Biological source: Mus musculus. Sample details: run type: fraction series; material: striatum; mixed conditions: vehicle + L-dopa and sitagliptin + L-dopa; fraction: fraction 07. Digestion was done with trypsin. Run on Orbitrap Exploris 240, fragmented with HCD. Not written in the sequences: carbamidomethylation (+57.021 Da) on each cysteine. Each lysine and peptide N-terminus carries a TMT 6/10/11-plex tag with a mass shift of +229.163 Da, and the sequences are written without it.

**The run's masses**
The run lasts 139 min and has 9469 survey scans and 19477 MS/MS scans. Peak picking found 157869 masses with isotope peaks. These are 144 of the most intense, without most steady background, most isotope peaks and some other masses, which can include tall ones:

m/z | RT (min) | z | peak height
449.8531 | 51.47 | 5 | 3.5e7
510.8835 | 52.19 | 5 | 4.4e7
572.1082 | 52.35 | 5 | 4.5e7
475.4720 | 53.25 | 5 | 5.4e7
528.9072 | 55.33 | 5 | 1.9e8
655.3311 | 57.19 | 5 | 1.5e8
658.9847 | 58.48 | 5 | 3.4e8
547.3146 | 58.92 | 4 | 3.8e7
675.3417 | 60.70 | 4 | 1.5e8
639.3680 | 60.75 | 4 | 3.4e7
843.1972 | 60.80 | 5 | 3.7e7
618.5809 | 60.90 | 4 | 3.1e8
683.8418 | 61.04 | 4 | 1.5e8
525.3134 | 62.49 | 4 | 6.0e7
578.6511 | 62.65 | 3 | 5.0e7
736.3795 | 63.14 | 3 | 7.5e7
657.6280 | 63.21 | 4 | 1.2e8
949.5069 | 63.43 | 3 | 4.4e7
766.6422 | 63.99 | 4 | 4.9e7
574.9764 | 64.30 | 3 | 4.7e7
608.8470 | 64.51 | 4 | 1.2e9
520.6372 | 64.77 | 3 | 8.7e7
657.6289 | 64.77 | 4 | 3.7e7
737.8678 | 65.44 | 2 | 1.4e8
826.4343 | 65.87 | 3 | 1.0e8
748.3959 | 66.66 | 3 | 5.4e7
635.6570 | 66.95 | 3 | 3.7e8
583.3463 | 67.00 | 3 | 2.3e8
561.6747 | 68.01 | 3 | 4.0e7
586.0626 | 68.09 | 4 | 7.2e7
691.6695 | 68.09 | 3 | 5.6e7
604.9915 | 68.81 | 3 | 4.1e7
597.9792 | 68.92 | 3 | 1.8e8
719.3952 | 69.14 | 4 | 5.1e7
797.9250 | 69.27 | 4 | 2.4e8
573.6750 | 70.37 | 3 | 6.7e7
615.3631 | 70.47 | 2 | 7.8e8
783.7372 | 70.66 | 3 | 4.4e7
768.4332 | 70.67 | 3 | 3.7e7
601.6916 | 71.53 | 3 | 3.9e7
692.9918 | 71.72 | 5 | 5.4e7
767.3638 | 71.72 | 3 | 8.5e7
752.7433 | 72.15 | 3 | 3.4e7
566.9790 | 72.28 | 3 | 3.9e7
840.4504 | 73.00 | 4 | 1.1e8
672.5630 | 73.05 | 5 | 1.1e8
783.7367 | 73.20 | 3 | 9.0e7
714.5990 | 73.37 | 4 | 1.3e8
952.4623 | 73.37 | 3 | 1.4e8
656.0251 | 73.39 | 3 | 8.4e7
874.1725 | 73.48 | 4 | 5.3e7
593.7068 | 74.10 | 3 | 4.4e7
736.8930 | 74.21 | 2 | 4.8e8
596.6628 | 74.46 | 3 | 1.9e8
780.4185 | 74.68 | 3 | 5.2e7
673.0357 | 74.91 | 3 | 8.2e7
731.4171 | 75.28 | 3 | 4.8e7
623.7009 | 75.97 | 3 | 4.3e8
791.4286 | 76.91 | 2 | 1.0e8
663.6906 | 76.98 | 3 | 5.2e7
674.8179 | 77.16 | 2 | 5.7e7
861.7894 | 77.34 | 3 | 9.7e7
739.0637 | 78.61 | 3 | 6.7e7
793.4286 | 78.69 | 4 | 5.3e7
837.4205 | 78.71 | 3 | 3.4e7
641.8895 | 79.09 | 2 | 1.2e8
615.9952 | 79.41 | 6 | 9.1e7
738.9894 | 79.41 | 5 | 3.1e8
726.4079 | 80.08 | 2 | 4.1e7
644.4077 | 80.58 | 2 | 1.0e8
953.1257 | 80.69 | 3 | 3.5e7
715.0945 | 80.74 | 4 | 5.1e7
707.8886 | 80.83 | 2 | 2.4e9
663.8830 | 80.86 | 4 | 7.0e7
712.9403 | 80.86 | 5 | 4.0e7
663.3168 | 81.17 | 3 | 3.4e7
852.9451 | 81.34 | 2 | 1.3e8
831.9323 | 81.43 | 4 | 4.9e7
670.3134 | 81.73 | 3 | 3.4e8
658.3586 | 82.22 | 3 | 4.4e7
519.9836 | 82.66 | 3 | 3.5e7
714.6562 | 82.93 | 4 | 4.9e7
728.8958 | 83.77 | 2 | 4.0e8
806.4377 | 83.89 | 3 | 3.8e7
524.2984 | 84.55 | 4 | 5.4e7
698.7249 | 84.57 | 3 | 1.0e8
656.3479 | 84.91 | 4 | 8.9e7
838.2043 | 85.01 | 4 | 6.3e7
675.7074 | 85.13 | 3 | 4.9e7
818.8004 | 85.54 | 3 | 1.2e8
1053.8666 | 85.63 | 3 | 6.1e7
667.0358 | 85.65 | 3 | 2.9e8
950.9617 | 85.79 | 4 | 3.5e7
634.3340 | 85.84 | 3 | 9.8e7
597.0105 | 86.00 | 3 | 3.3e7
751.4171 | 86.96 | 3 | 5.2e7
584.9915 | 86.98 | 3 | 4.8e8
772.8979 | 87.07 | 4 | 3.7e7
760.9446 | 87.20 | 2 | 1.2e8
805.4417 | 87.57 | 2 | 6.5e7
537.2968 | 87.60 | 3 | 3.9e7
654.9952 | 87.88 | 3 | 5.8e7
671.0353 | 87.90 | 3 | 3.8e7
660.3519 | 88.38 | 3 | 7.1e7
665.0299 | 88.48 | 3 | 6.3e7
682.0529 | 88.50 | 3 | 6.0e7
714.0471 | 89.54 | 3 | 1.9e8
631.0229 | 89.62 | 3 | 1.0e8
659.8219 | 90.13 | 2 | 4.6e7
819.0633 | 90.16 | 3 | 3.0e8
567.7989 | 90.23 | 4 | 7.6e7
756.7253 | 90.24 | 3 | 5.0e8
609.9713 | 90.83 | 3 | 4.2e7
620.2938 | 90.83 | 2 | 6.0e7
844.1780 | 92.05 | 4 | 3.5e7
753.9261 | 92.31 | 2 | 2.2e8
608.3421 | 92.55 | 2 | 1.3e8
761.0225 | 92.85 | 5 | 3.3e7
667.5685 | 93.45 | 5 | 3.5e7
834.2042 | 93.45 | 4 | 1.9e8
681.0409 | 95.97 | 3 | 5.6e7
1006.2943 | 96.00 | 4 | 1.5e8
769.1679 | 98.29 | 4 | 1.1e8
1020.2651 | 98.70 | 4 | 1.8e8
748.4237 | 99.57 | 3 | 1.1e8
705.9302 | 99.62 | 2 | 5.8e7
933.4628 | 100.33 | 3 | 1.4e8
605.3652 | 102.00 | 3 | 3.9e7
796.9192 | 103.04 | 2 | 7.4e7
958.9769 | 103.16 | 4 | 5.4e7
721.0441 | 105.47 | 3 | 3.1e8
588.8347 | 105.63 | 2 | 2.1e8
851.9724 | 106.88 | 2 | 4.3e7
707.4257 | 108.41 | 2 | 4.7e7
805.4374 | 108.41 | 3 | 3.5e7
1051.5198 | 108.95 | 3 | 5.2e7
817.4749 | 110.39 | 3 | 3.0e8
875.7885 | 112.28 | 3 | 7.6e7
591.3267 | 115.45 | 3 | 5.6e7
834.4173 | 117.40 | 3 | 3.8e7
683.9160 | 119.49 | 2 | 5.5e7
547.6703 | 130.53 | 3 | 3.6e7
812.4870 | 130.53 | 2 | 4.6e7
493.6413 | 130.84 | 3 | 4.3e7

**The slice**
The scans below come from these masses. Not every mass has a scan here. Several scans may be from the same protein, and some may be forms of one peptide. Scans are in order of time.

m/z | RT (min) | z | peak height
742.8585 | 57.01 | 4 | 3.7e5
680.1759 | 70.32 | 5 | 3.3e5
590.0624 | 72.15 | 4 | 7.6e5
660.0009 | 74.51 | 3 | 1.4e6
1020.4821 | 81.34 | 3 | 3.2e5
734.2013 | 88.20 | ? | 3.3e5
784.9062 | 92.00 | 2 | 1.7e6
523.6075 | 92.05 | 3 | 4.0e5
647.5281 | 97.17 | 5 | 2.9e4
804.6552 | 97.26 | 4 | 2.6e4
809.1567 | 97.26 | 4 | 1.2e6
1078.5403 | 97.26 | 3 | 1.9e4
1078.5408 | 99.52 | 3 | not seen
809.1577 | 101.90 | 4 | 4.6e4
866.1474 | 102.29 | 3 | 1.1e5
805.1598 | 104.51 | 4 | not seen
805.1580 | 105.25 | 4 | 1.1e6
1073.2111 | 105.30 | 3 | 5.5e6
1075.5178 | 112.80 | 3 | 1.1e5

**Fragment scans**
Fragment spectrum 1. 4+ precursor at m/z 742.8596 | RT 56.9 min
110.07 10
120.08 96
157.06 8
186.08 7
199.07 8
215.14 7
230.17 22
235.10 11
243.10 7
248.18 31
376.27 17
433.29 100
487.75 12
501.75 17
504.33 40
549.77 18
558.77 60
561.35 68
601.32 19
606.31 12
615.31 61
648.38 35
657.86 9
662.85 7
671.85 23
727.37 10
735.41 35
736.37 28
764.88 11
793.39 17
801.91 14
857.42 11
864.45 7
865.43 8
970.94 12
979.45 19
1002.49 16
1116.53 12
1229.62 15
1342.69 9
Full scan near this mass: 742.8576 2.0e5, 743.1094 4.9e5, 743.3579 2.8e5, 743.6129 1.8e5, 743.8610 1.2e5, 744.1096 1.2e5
Assignment: EIETYHNLLEGGQEDFESSGAGK
Confidence in the match: confident, 99%
Source protein: Keratin, type I cytoskeletal 9 (KRT9, P35527, Homo sapiens) (or a close relative), a common contaminant
Peak annotations: [(376.27, "y(1)"), (433.29, "y(2)"), (504.33, "y(3)"), (561.35, "y(4)"), (648.38, "y(5)"), (735.41, "y(6)"), (864.45, "y(7)"), (865.43, "b(5)"), (1002.49, "b(6)"), (501.75, "b(6) 2+"), (1116.53, "b(7)"), (558.77, "b(7) 2+"), (1229.62, "b(8)"), (615.31, "b(8) 2+"), (1342.69, "b(9)"), (671.85, "b(9) 2+"), (736.37, "b(10) 2+"), (764.88, "b(11) 2+"), (793.39, "b(12) 2+"), (857.42, "b(13) 2+"), (979.45, "b(15) 2+"), (549.77, "b(7)-H2O 2+"), (606.31, "b(8)-H2O 2+"), (662.85, "b(9)-H2O 2+"), (727.37, "b(10)-H2O 2+"), (970.94, "b(15)-NH3 2+"), (186.08, "GQ internal"), (243.10, "GGQ internal"), (110.07, "imm(H)"), (120.08, "imm(F)"), (230.17, "tag ion")]

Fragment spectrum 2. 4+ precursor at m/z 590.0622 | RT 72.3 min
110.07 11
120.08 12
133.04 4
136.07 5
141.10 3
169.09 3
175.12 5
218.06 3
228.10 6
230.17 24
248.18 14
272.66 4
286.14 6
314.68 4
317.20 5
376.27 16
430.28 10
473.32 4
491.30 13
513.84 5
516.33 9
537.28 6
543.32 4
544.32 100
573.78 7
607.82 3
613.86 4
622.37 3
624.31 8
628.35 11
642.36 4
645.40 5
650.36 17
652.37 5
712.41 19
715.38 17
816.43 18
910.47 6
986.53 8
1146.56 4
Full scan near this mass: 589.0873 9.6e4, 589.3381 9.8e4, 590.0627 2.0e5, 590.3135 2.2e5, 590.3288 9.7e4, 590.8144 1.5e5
Assignment: SLNPALDGLTCGLTSHDK
Confidence in the match: confident, 99%
Source protein: WD repeat-containing protein 47 (Wdr47, Q8CGF6)
Peak annotations: [(376.27, "y(1)"), (491.30, "y(2)"), (628.35, "y(3)"), (314.68, "y(3) 2+"), (715.38, "y(4)"), (816.43, "y(5)"), (986.53, "y(7)"), (1146.56, "y(8)"), (573.78, "y(8) 2+"), (624.31, "y(9) 2+"), (317.20, "b(1)"), (430.28, "b(2)"), (544.32, "b(3)"), (712.41, "b(5)"), (516.33, "a(3)"), (141.10, "PA-CO internal"), (169.09, "PA internal"), (218.06, "CG internal"), (286.14, "LDG internal"), (110.07, "imm(H)"), (133.04, "imm(C(cam))"), (230.17, "tag ion")]

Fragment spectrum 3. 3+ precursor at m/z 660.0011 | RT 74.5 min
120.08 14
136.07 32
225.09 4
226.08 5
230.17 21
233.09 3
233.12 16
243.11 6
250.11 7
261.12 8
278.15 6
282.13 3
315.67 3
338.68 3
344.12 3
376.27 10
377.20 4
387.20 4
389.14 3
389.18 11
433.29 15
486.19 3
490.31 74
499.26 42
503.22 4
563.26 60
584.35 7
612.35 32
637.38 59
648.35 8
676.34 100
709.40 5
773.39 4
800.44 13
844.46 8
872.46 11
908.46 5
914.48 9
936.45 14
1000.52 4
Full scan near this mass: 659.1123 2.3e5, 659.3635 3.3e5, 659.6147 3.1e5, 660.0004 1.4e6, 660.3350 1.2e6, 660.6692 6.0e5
Assignment: M[+15.9949]ADLPYQNYFGGK
Confidence in the match: confident, 99%
Source protein: Failed axon connections homolog (Faxc, Q3UMF9)
Peak annotations: [(376.27, "y(1)"), (433.29, "y(2)"), (490.31, "y(3)"), (637.38, "y(4)"), (800.44, "y(5)"), (914.48, "y(6)"), (377.20, "b(1)"), (563.26, "b(3)"), (676.34, "b(4)"), (773.39, "b(5)"), (936.45, "b(6)"), (499.26, "b(3)-CH4SO"), (612.35, "b(4)-CH4SO"), (709.40, "b(5)-CH4SO"), (872.46, "b(6)-CH4SO"), (1000.52, "b(7)-CH4SO"), (648.35, "a(4)"), (908.46, "a(6)"), (233.12, "PY-CO internal"), (243.11, "QN internal"), (261.12, "PY internal"), (389.18, "PYQ internal"), (503.22, "PYQN internal"), (120.08, "imm(F)"), (136.07, "imm(Y)"), (230.17, "tag ion")]

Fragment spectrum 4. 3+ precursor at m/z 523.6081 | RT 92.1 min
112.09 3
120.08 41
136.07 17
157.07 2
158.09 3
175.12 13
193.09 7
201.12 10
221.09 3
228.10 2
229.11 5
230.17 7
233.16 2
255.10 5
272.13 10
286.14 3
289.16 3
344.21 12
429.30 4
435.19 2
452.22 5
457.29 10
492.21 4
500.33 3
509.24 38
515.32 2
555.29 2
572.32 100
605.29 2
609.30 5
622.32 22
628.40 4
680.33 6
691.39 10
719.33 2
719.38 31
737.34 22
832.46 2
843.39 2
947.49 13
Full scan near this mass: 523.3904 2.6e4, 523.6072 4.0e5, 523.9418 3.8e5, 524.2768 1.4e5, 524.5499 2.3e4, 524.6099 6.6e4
Assignment: NLDFLDLGYNR
Confidence in the match: confident, 99%
Source protein: Leucine-rich repeat transmembrane neuronal protein 4 (Lrrtm4, Q80XG9)
Peak annotations: [(175.12, "y(1)"), (289.16, "y(2)"), (452.22, "y(3)"), (509.24, "y(4)"), (622.32, "y(5)"), (737.34, "y(6)"), (344.21, "b(1)"), (457.29, "b(2)"), (572.32, "b(3)"), (719.38, "b(4)"), (832.46, "b(5)"), (947.49, "b(6)"), (158.09, "y(1)-NH3"), (272.13, "y(2)-NH3"), (435.19, "y(3)-NH3"), (492.21, "y(4)-NH3"), (605.29, "y(5)-NH3"), (719.33, "y(6)-H2O"), (555.29, "b(3)-NH3"), (429.30, "a(2)"), (691.39, "a(4)"), (193.09, "GY-CO internal"), (201.12, "LD-CO internal"), (221.09, "GY internal"), (229.11, "LD internal"), (286.14, "DLG internal"), (112.09, "imm(R-NH3)"), (120.08, "imm(F)"), (136.07, "imm(Y)"), (230.17, "tag ion")]

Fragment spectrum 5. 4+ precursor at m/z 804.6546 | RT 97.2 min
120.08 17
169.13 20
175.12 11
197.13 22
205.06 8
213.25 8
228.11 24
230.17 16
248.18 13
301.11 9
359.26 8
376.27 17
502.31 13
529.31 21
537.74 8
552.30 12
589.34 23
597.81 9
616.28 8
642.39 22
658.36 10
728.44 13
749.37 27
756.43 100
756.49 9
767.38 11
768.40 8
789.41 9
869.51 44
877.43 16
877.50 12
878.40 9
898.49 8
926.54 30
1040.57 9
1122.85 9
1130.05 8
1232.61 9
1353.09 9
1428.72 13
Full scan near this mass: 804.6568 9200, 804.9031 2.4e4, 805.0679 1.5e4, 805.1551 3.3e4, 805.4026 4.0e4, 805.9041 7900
Assignment: LGELNIGM[+15.9949]DSLGNEVPVLNQQCSGS[-18.0106]K
Confidence in the match: doubtful, 35%
Source protein: WD repeat-containing protein 47 (Wdr47, Q8CGF6), if the peptide is right
Peak annotations: [(376.27, "y(1)"), (502.31, "y(3)"), (589.34, "y(4)"), (749.37, "y(5)"), (877.43, "y(6)"), (1232.61, "y(9)"), (1428.72, "y(11)"), (529.31, "b(3)"), (642.39, "b(4)"), (756.43, "b(5)"), (869.51, "b(6)"), (926.54, "b(7)"), (728.44, "a(5)"), (169.13, "VP-CO internal"), (197.13, "VP internal"), (205.06, "GM[+15.9949] internal"), (301.11, "GNE internal"), (552.30, "PVLNQ internal"), (230.17, "tag ion")]

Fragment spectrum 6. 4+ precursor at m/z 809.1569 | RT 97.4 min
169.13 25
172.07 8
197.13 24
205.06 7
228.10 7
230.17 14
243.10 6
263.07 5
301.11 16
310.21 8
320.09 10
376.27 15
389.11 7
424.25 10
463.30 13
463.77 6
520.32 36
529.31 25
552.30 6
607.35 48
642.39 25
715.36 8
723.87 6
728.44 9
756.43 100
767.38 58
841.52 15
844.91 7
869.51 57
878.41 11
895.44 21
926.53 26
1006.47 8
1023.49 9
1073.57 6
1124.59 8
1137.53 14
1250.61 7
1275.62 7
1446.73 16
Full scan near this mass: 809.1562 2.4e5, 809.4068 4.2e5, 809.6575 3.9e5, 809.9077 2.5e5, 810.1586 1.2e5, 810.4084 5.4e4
Assignment: LGELNIGM[+15.9949]DSLGNEVPVLNQQCSGSK
Confidence in the match: confident, 99%
Source protein: WD repeat-containing protein 47 (Wdr47, Q8CGF6)
Peak annotations: [(376.27, "y(1)"), (463.30, "y(2)"), (520.32, "y(3)"), (607.35, "y(4)"), (767.38, "y(5)"), (895.44, "y(6)"), (1023.49, "y(7)"), (1137.53, "y(8)"), (1250.61, "y(9)"), (1446.73, "y(11)"), (723.87, "y(11) 2+"), (529.31, "b(3)"), (642.39, "b(4)"), (756.43, "b(5)"), (869.51, "b(6)"), (926.53, "b(7)"), (1073.57, "b(8)"), (1275.62, "b(10)"), (878.41, "y(6)-NH3"), (1006.47, "y(7)-NH3"), (715.36, "y(11)-NH3 2+"), (1124.59, "b(9)-CH4SO"), (728.44, "a(5)"), (841.52, "a(6)"), (169.13, "VP-CO internal"), (172.07, "GN internal"), (197.13, "VP internal"), (205.06, "GM[+15.9949] internal"), (243.10, "NQ internal"), (263.07, "M[+15.9949]D internal"), (301.11, "GNE internal"), (310.21, "PVL internal"), (320.09, "GM[+15.9949]D internal"), (424.25, "PVLN internal"), (552.30, "PVLNQ internal"), (230.17, "tag ion")]

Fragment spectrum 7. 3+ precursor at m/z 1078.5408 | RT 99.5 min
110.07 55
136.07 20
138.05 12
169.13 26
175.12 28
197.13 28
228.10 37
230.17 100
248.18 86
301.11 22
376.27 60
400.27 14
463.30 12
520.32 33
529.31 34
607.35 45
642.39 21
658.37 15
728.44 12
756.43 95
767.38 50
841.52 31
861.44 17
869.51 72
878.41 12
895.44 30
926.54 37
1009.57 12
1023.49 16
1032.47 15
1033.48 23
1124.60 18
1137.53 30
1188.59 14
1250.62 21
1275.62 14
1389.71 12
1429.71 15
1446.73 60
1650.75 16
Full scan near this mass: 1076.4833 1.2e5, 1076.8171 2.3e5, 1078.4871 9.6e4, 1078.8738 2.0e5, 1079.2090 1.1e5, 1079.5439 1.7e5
The same neutral mass as scan 6, at another charge, but 2 min later. Shared peaks include that scan's y(3), y(4), y(5), y(6), y(7), y(8), y(9) and y(11).
Assignment: LGELNIGM[+15.9949]DSLGNEVPVLNQQCSGSK
Confidence in the match: confident, 99%
Source protein: WD repeat-containing protein 47 (Wdr47, Q8CGF6)
Peak annotations: [(376.27, "y(1)"), (463.30, "y(2)"), (520.32, "y(3)"), (607.35, "y(4)"), (767.38, "y(5)"), (895.44, "y(6)"), (1023.49, "y(7)"), (1137.53, "y(8)"), (1250.62, "y(9)"), (1446.73, "y(11)"), (400.27, "b(2)"), (529.31, "b(3)"), (642.39, "b(4)"), (756.43, "b(5)"), (869.51, "b(6)"), (926.54, "b(7)"), (1188.59, "b(9)"), (1275.62, "b(10)"), (878.41, "y(6)-NH3"), (1429.71, "y(11)-NH3"), (1009.57, "b(8)-CH4SO"), (1124.60, "b(9)-CH4SO"), (728.44, "a(5)"), (841.52, "a(6)"), (169.13, "VP-CO internal"), (197.13, "VP internal"), (301.11, "GNE internal"), (230.17, "tag ion")]

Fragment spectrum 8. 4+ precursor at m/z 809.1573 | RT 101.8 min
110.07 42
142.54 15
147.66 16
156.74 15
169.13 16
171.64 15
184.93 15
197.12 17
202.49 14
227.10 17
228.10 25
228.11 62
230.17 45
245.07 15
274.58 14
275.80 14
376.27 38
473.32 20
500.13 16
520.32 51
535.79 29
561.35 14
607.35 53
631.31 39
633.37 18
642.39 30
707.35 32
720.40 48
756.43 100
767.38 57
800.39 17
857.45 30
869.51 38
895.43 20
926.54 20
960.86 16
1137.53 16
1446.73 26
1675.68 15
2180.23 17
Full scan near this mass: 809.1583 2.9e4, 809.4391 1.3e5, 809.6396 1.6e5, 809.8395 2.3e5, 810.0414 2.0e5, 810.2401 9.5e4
The same neutral mass as scan 7, at another charge, but 2 min later. Shared peaks include scan 7's b(7), y(1), y(3), y(4), y(5), y(6), y(8) and y(11).
Assignment: LGELNIGM[+15.9949]DSLGNEVPVLNQQCSGSK
Confidence in the match: fairly confident, 90%
Source protein: WD repeat-containing protein 47 (Wdr47, Q8CGF6)
Peak annotations: [(376.27, "y(1)"), (520.32, "y(3)"), (607.35, "y(4)"), (767.38, "y(5)"), (895.43, "y(6)"), (1137.53, "y(8)"), (1446.73, "y(11)"), (642.39, "b(4)"), (756.43, "b(5)"), (869.51, "b(6)"), (926.54, "b(7)"), (230.17, "tag ion")]

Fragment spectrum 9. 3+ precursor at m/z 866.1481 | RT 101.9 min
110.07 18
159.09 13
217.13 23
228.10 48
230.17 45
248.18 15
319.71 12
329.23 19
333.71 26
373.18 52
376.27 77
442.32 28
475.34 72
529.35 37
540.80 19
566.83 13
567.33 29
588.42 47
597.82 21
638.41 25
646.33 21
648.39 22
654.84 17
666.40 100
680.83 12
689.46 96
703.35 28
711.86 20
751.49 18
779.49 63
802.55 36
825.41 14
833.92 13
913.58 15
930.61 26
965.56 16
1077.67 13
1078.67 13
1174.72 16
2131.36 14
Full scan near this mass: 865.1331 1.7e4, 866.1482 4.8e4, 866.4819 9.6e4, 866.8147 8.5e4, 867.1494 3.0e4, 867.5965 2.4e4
Assignment: VISHIWDNNNPFQITLVK
Confidence in the match: confident, 99%
Source protein: Phosphatidylinositol 4,5-bisphosphate 3-kinase catalytic subunit beta isoform (Pik3cb, Q8BTI9)
Peak annotations: [(376.27, "y(1)"), (475.34, "y(2)"), (588.42, "y(3)"), (689.46, "y(4)"), (802.55, "y(5)"), (930.61, "y(6)"), (1077.67, "y(7)"), (1174.72, "y(8)"), (329.23, "b(1)"), (442.32, "b(2)"), (529.35, "b(3)"), (666.40, "b(4)"), (333.71, "b(4) 2+"), (779.49, "b(5)"), (965.56, "b(6)"), (540.80, "b(7) 2+"), (597.82, "b(8) 2+"), (654.84, "b(9) 2+"), (711.86, "b(10) 2+"), (833.92, "b(12) 2+"), (913.58, "y(6)-NH3"), (648.39, "b(4)-H2O"), (646.33, "b(9)-NH3 2+"), (703.35, "b(10)-NH3 2+"), (825.41, "b(12)-NH3 2+"), (638.41, "a(4)"), (751.49, "a(5)"), (373.18, "PFQ internal"), (110.07, "imm(H)"), (159.09, "imm(W)"), (230.17, "tag ion"), (1078.67, "y(7) isotope")]

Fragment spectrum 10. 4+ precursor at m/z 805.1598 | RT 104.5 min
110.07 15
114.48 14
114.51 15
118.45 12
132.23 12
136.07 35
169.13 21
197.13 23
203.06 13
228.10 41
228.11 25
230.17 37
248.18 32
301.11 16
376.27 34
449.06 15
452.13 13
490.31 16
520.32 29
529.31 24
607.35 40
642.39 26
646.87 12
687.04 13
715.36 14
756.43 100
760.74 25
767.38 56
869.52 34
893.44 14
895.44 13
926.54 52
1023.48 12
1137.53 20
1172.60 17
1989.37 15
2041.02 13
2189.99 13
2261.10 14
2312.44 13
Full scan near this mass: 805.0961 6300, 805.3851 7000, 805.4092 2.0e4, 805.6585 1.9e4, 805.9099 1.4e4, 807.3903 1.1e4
Against scan 6, the neutral mass is about 15.99 Da lighter. Shared peaks include scan 6's b(7), y(1), y(3), y(4), y(5), y(6), y(7) and y(8).
Assignment: LGELNIGMDSLGNEVPVLNQQCSGSK
Confidence in the match: fairly confident, 90%
Source protein: WD repeat-containing protein 47 (Wdr47, Q8CGF6)
Peak annotations: [(376.27, "y(1)"), (520.32, "y(3)"), (607.35, "y(4)"), (767.38, "y(5)"), (895.44, "y(6)"), (1023.48, "y(7)"), (1137.53, "y(8)"), (529.31, "b(3)"), (642.39, "b(4)"), (756.43, "b(5)"), (869.52, "b(6)"), (926.54, "b(7)"), (1172.60, "b(9)"), (715.36, "y(11)-NH3 2+"), (169.13, "VP-CO internal"), (197.13, "VP internal"), (203.06, "DS internal"), (301.11, "GNE internal"), (230.17, "tag ion")]

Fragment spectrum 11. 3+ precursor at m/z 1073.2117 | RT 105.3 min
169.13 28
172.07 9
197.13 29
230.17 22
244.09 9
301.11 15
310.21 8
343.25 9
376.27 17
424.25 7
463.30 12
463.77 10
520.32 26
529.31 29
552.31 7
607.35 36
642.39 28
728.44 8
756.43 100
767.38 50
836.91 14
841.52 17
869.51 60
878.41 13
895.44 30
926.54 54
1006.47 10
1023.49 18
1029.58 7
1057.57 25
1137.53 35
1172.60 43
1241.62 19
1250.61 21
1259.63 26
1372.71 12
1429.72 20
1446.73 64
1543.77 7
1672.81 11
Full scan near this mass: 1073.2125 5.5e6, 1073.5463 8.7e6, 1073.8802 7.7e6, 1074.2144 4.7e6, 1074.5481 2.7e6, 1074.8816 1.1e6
The same neutral mass as scan 10, at another charge. The peaks in common include scan 10's b(9), y(1), y(3), y(4), y(5), y(6), y(7) and y(8).
Assignment: LGELNIGMDSLGNEVPVLNQQCSGSK
Confidence in the match: confident, 99%
Source protein: WD repeat-containing protein 47 (Wdr47, Q8CGF6)
Peak annotations: [(376.27, "y(1)"), (463.30, "y(2)"), (520.32, "y(3)"), (607.35, "y(4)"), (767.38, "y(5)"), (895.44, "y(6)"), (1023.49, "y(7)"), (1137.53, "y(8)"), (1250.61, "y(9)"), (1446.73, "y(11)"), (343.25, "b(1)"), (529.31, "b(3)"), (642.39, "b(4)"), (756.43, "b(5)"), (869.51, "b(6)"), (926.54, "b(7)"), (1057.57, "b(8)"), (1172.60, "b(9)"), (1259.63, "b(10)"), (1372.71, "b(11)"), (1543.77, "b(13)"), (1672.81, "b(14)"), (878.41, "y(6)-NH3"), (1006.47, "y(7)-NH3"), (1429.72, "y(11)-NH3"), (1241.62, "b(10)-H2O"), (728.44, "a(5)"), (841.52, "a(6)"), (1029.58, "a(8)"), (169.13, "VP-CO internal"), (172.07, "GN internal"), (197.13, "VP internal"), (244.09, "NE internal"), (301.11, "GNE internal"), (310.21, "PVL internal"), (424.25, "PVLN internal"), (552.31, "PVLNQ internal"), (230.17, "tag ion")]

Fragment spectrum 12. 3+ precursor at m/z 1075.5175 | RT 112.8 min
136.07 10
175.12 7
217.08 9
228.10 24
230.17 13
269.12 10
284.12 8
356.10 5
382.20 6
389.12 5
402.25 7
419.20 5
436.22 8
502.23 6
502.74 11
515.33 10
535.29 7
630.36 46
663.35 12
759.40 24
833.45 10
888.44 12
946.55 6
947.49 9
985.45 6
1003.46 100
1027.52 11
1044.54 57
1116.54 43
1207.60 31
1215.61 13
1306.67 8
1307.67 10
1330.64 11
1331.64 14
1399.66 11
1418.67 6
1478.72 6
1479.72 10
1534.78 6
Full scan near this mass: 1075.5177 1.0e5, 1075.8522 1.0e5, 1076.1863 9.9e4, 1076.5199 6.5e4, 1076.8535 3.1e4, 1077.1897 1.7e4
Assignment: ATLDEEDLVDSLSEGDVYPNGLQVNFR
Confidence in the match: confident, 99%
Source protein: Endothelin-converting enzyme 1 (Ece1, Q4PZA2)
Peak annotations: [(175.12, "y(1)"), (436.22, "y(3)"), (535.29, "y(4)"), (663.35, "y(5)"), (833.45, "y(7)"), (947.49, "y(8)"), (1044.54, "y(9)"), (1207.60, "y(10)"), (1306.67, "y(11)"), (1478.72, "y(13)"), (402.25, "b(2)"), (515.33, "b(3)"), (630.36, "b(4)"), (759.40, "b(5)"), (888.44, "b(6)"), (1003.46, "b(7)"), (1116.54, "b(8)"), (1215.61, "b(9)"), (1330.64, "b(10)"), (419.20, "y(3)-NH3"), (1027.52, "y(9)-NH3"), (985.45, "b(7)-H2O"), (1399.66, "b(11)-H2O"), (217.08, "SE internal"), (269.12, "PNG internal"), (382.20, "PNGL internal"), (389.12, "SEGD internal"), (136.07, "imm(Y)"), (230.17, "tag ion"), (1307.67, "y(11) isotope"), (1331.64, "b(10) isotope"), (1479.72, "y(13) isotope")]

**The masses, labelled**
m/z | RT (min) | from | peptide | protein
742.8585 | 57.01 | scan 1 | EIETYHNLLEGGQEDFESSGAGK | KRT9 of Homo sapiens (or a close relative), a contaminant
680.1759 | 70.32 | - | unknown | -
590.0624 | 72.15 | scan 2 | SLNPALDGLTCGLTSHDK | Wdr47
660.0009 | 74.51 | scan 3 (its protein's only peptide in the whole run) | M[+15.9949]ADLPYQNYFGGK | Faxc (rests on one peptide)
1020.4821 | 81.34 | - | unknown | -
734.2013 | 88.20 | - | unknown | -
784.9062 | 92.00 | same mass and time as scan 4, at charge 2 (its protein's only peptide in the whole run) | NLDFLDLGYNR | Lrrtm4 (rests on one peptide)
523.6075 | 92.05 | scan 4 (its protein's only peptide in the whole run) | NLDFLDLGYNR | Lrrtm4 (rests on one peptide)
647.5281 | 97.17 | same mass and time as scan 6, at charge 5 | LGELNIGM[+15.9949]DSLGNEVPVLNQQCSGSK | Wdr47
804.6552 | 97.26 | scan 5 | LGELNIGM[+15.9949]DSLGNEVPVLNQQCSGS[-18.0106]K (only a guess) | Wdr47, if the peptide is right
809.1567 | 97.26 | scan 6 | LGELNIGM[+15.9949]DSLGNEVPVLNQQCSGSK | Wdr47
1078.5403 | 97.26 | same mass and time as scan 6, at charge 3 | LGELNIGM[+15.9949]DSLGNEVPVLNQQCSGSK | Wdr47
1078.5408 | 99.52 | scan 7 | LGELNIGM[+15.9949]DSLGNEVPVLNQQCSGSK | Wdr47
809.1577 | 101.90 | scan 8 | LGELNIGM[+15.9949]DSLGNEVPVLNQQCSGSK | Wdr47
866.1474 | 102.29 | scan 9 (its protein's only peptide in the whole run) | VISHIWDNNNPFQITLVK | Pik3cb (rests on one peptide)
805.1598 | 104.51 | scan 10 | LGELNIGMDSLGNEVPVLNQQCSGSK | Wdr47
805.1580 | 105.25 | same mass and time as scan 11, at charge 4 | LGELNIGMDSLGNEVPVLNQQCSGSK | Wdr47
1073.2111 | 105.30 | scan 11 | LGELNIGMDSLGNEVPVLNQQCSGSK | Wdr47
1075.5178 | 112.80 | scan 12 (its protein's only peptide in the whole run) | ATLDEEDLVDSLSEGDVYPNGLQVNFR | Ece1 (rests on one peptide)

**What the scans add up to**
- Scans 2, 6, 7, 8, 10 and 11: 2 peptides of WD repeat-containing protein 47 (Wdr47, Q8CGF6). These scans cover residues 312-329 and 484-509 of its 920 residues. Scan 5 may belong here too.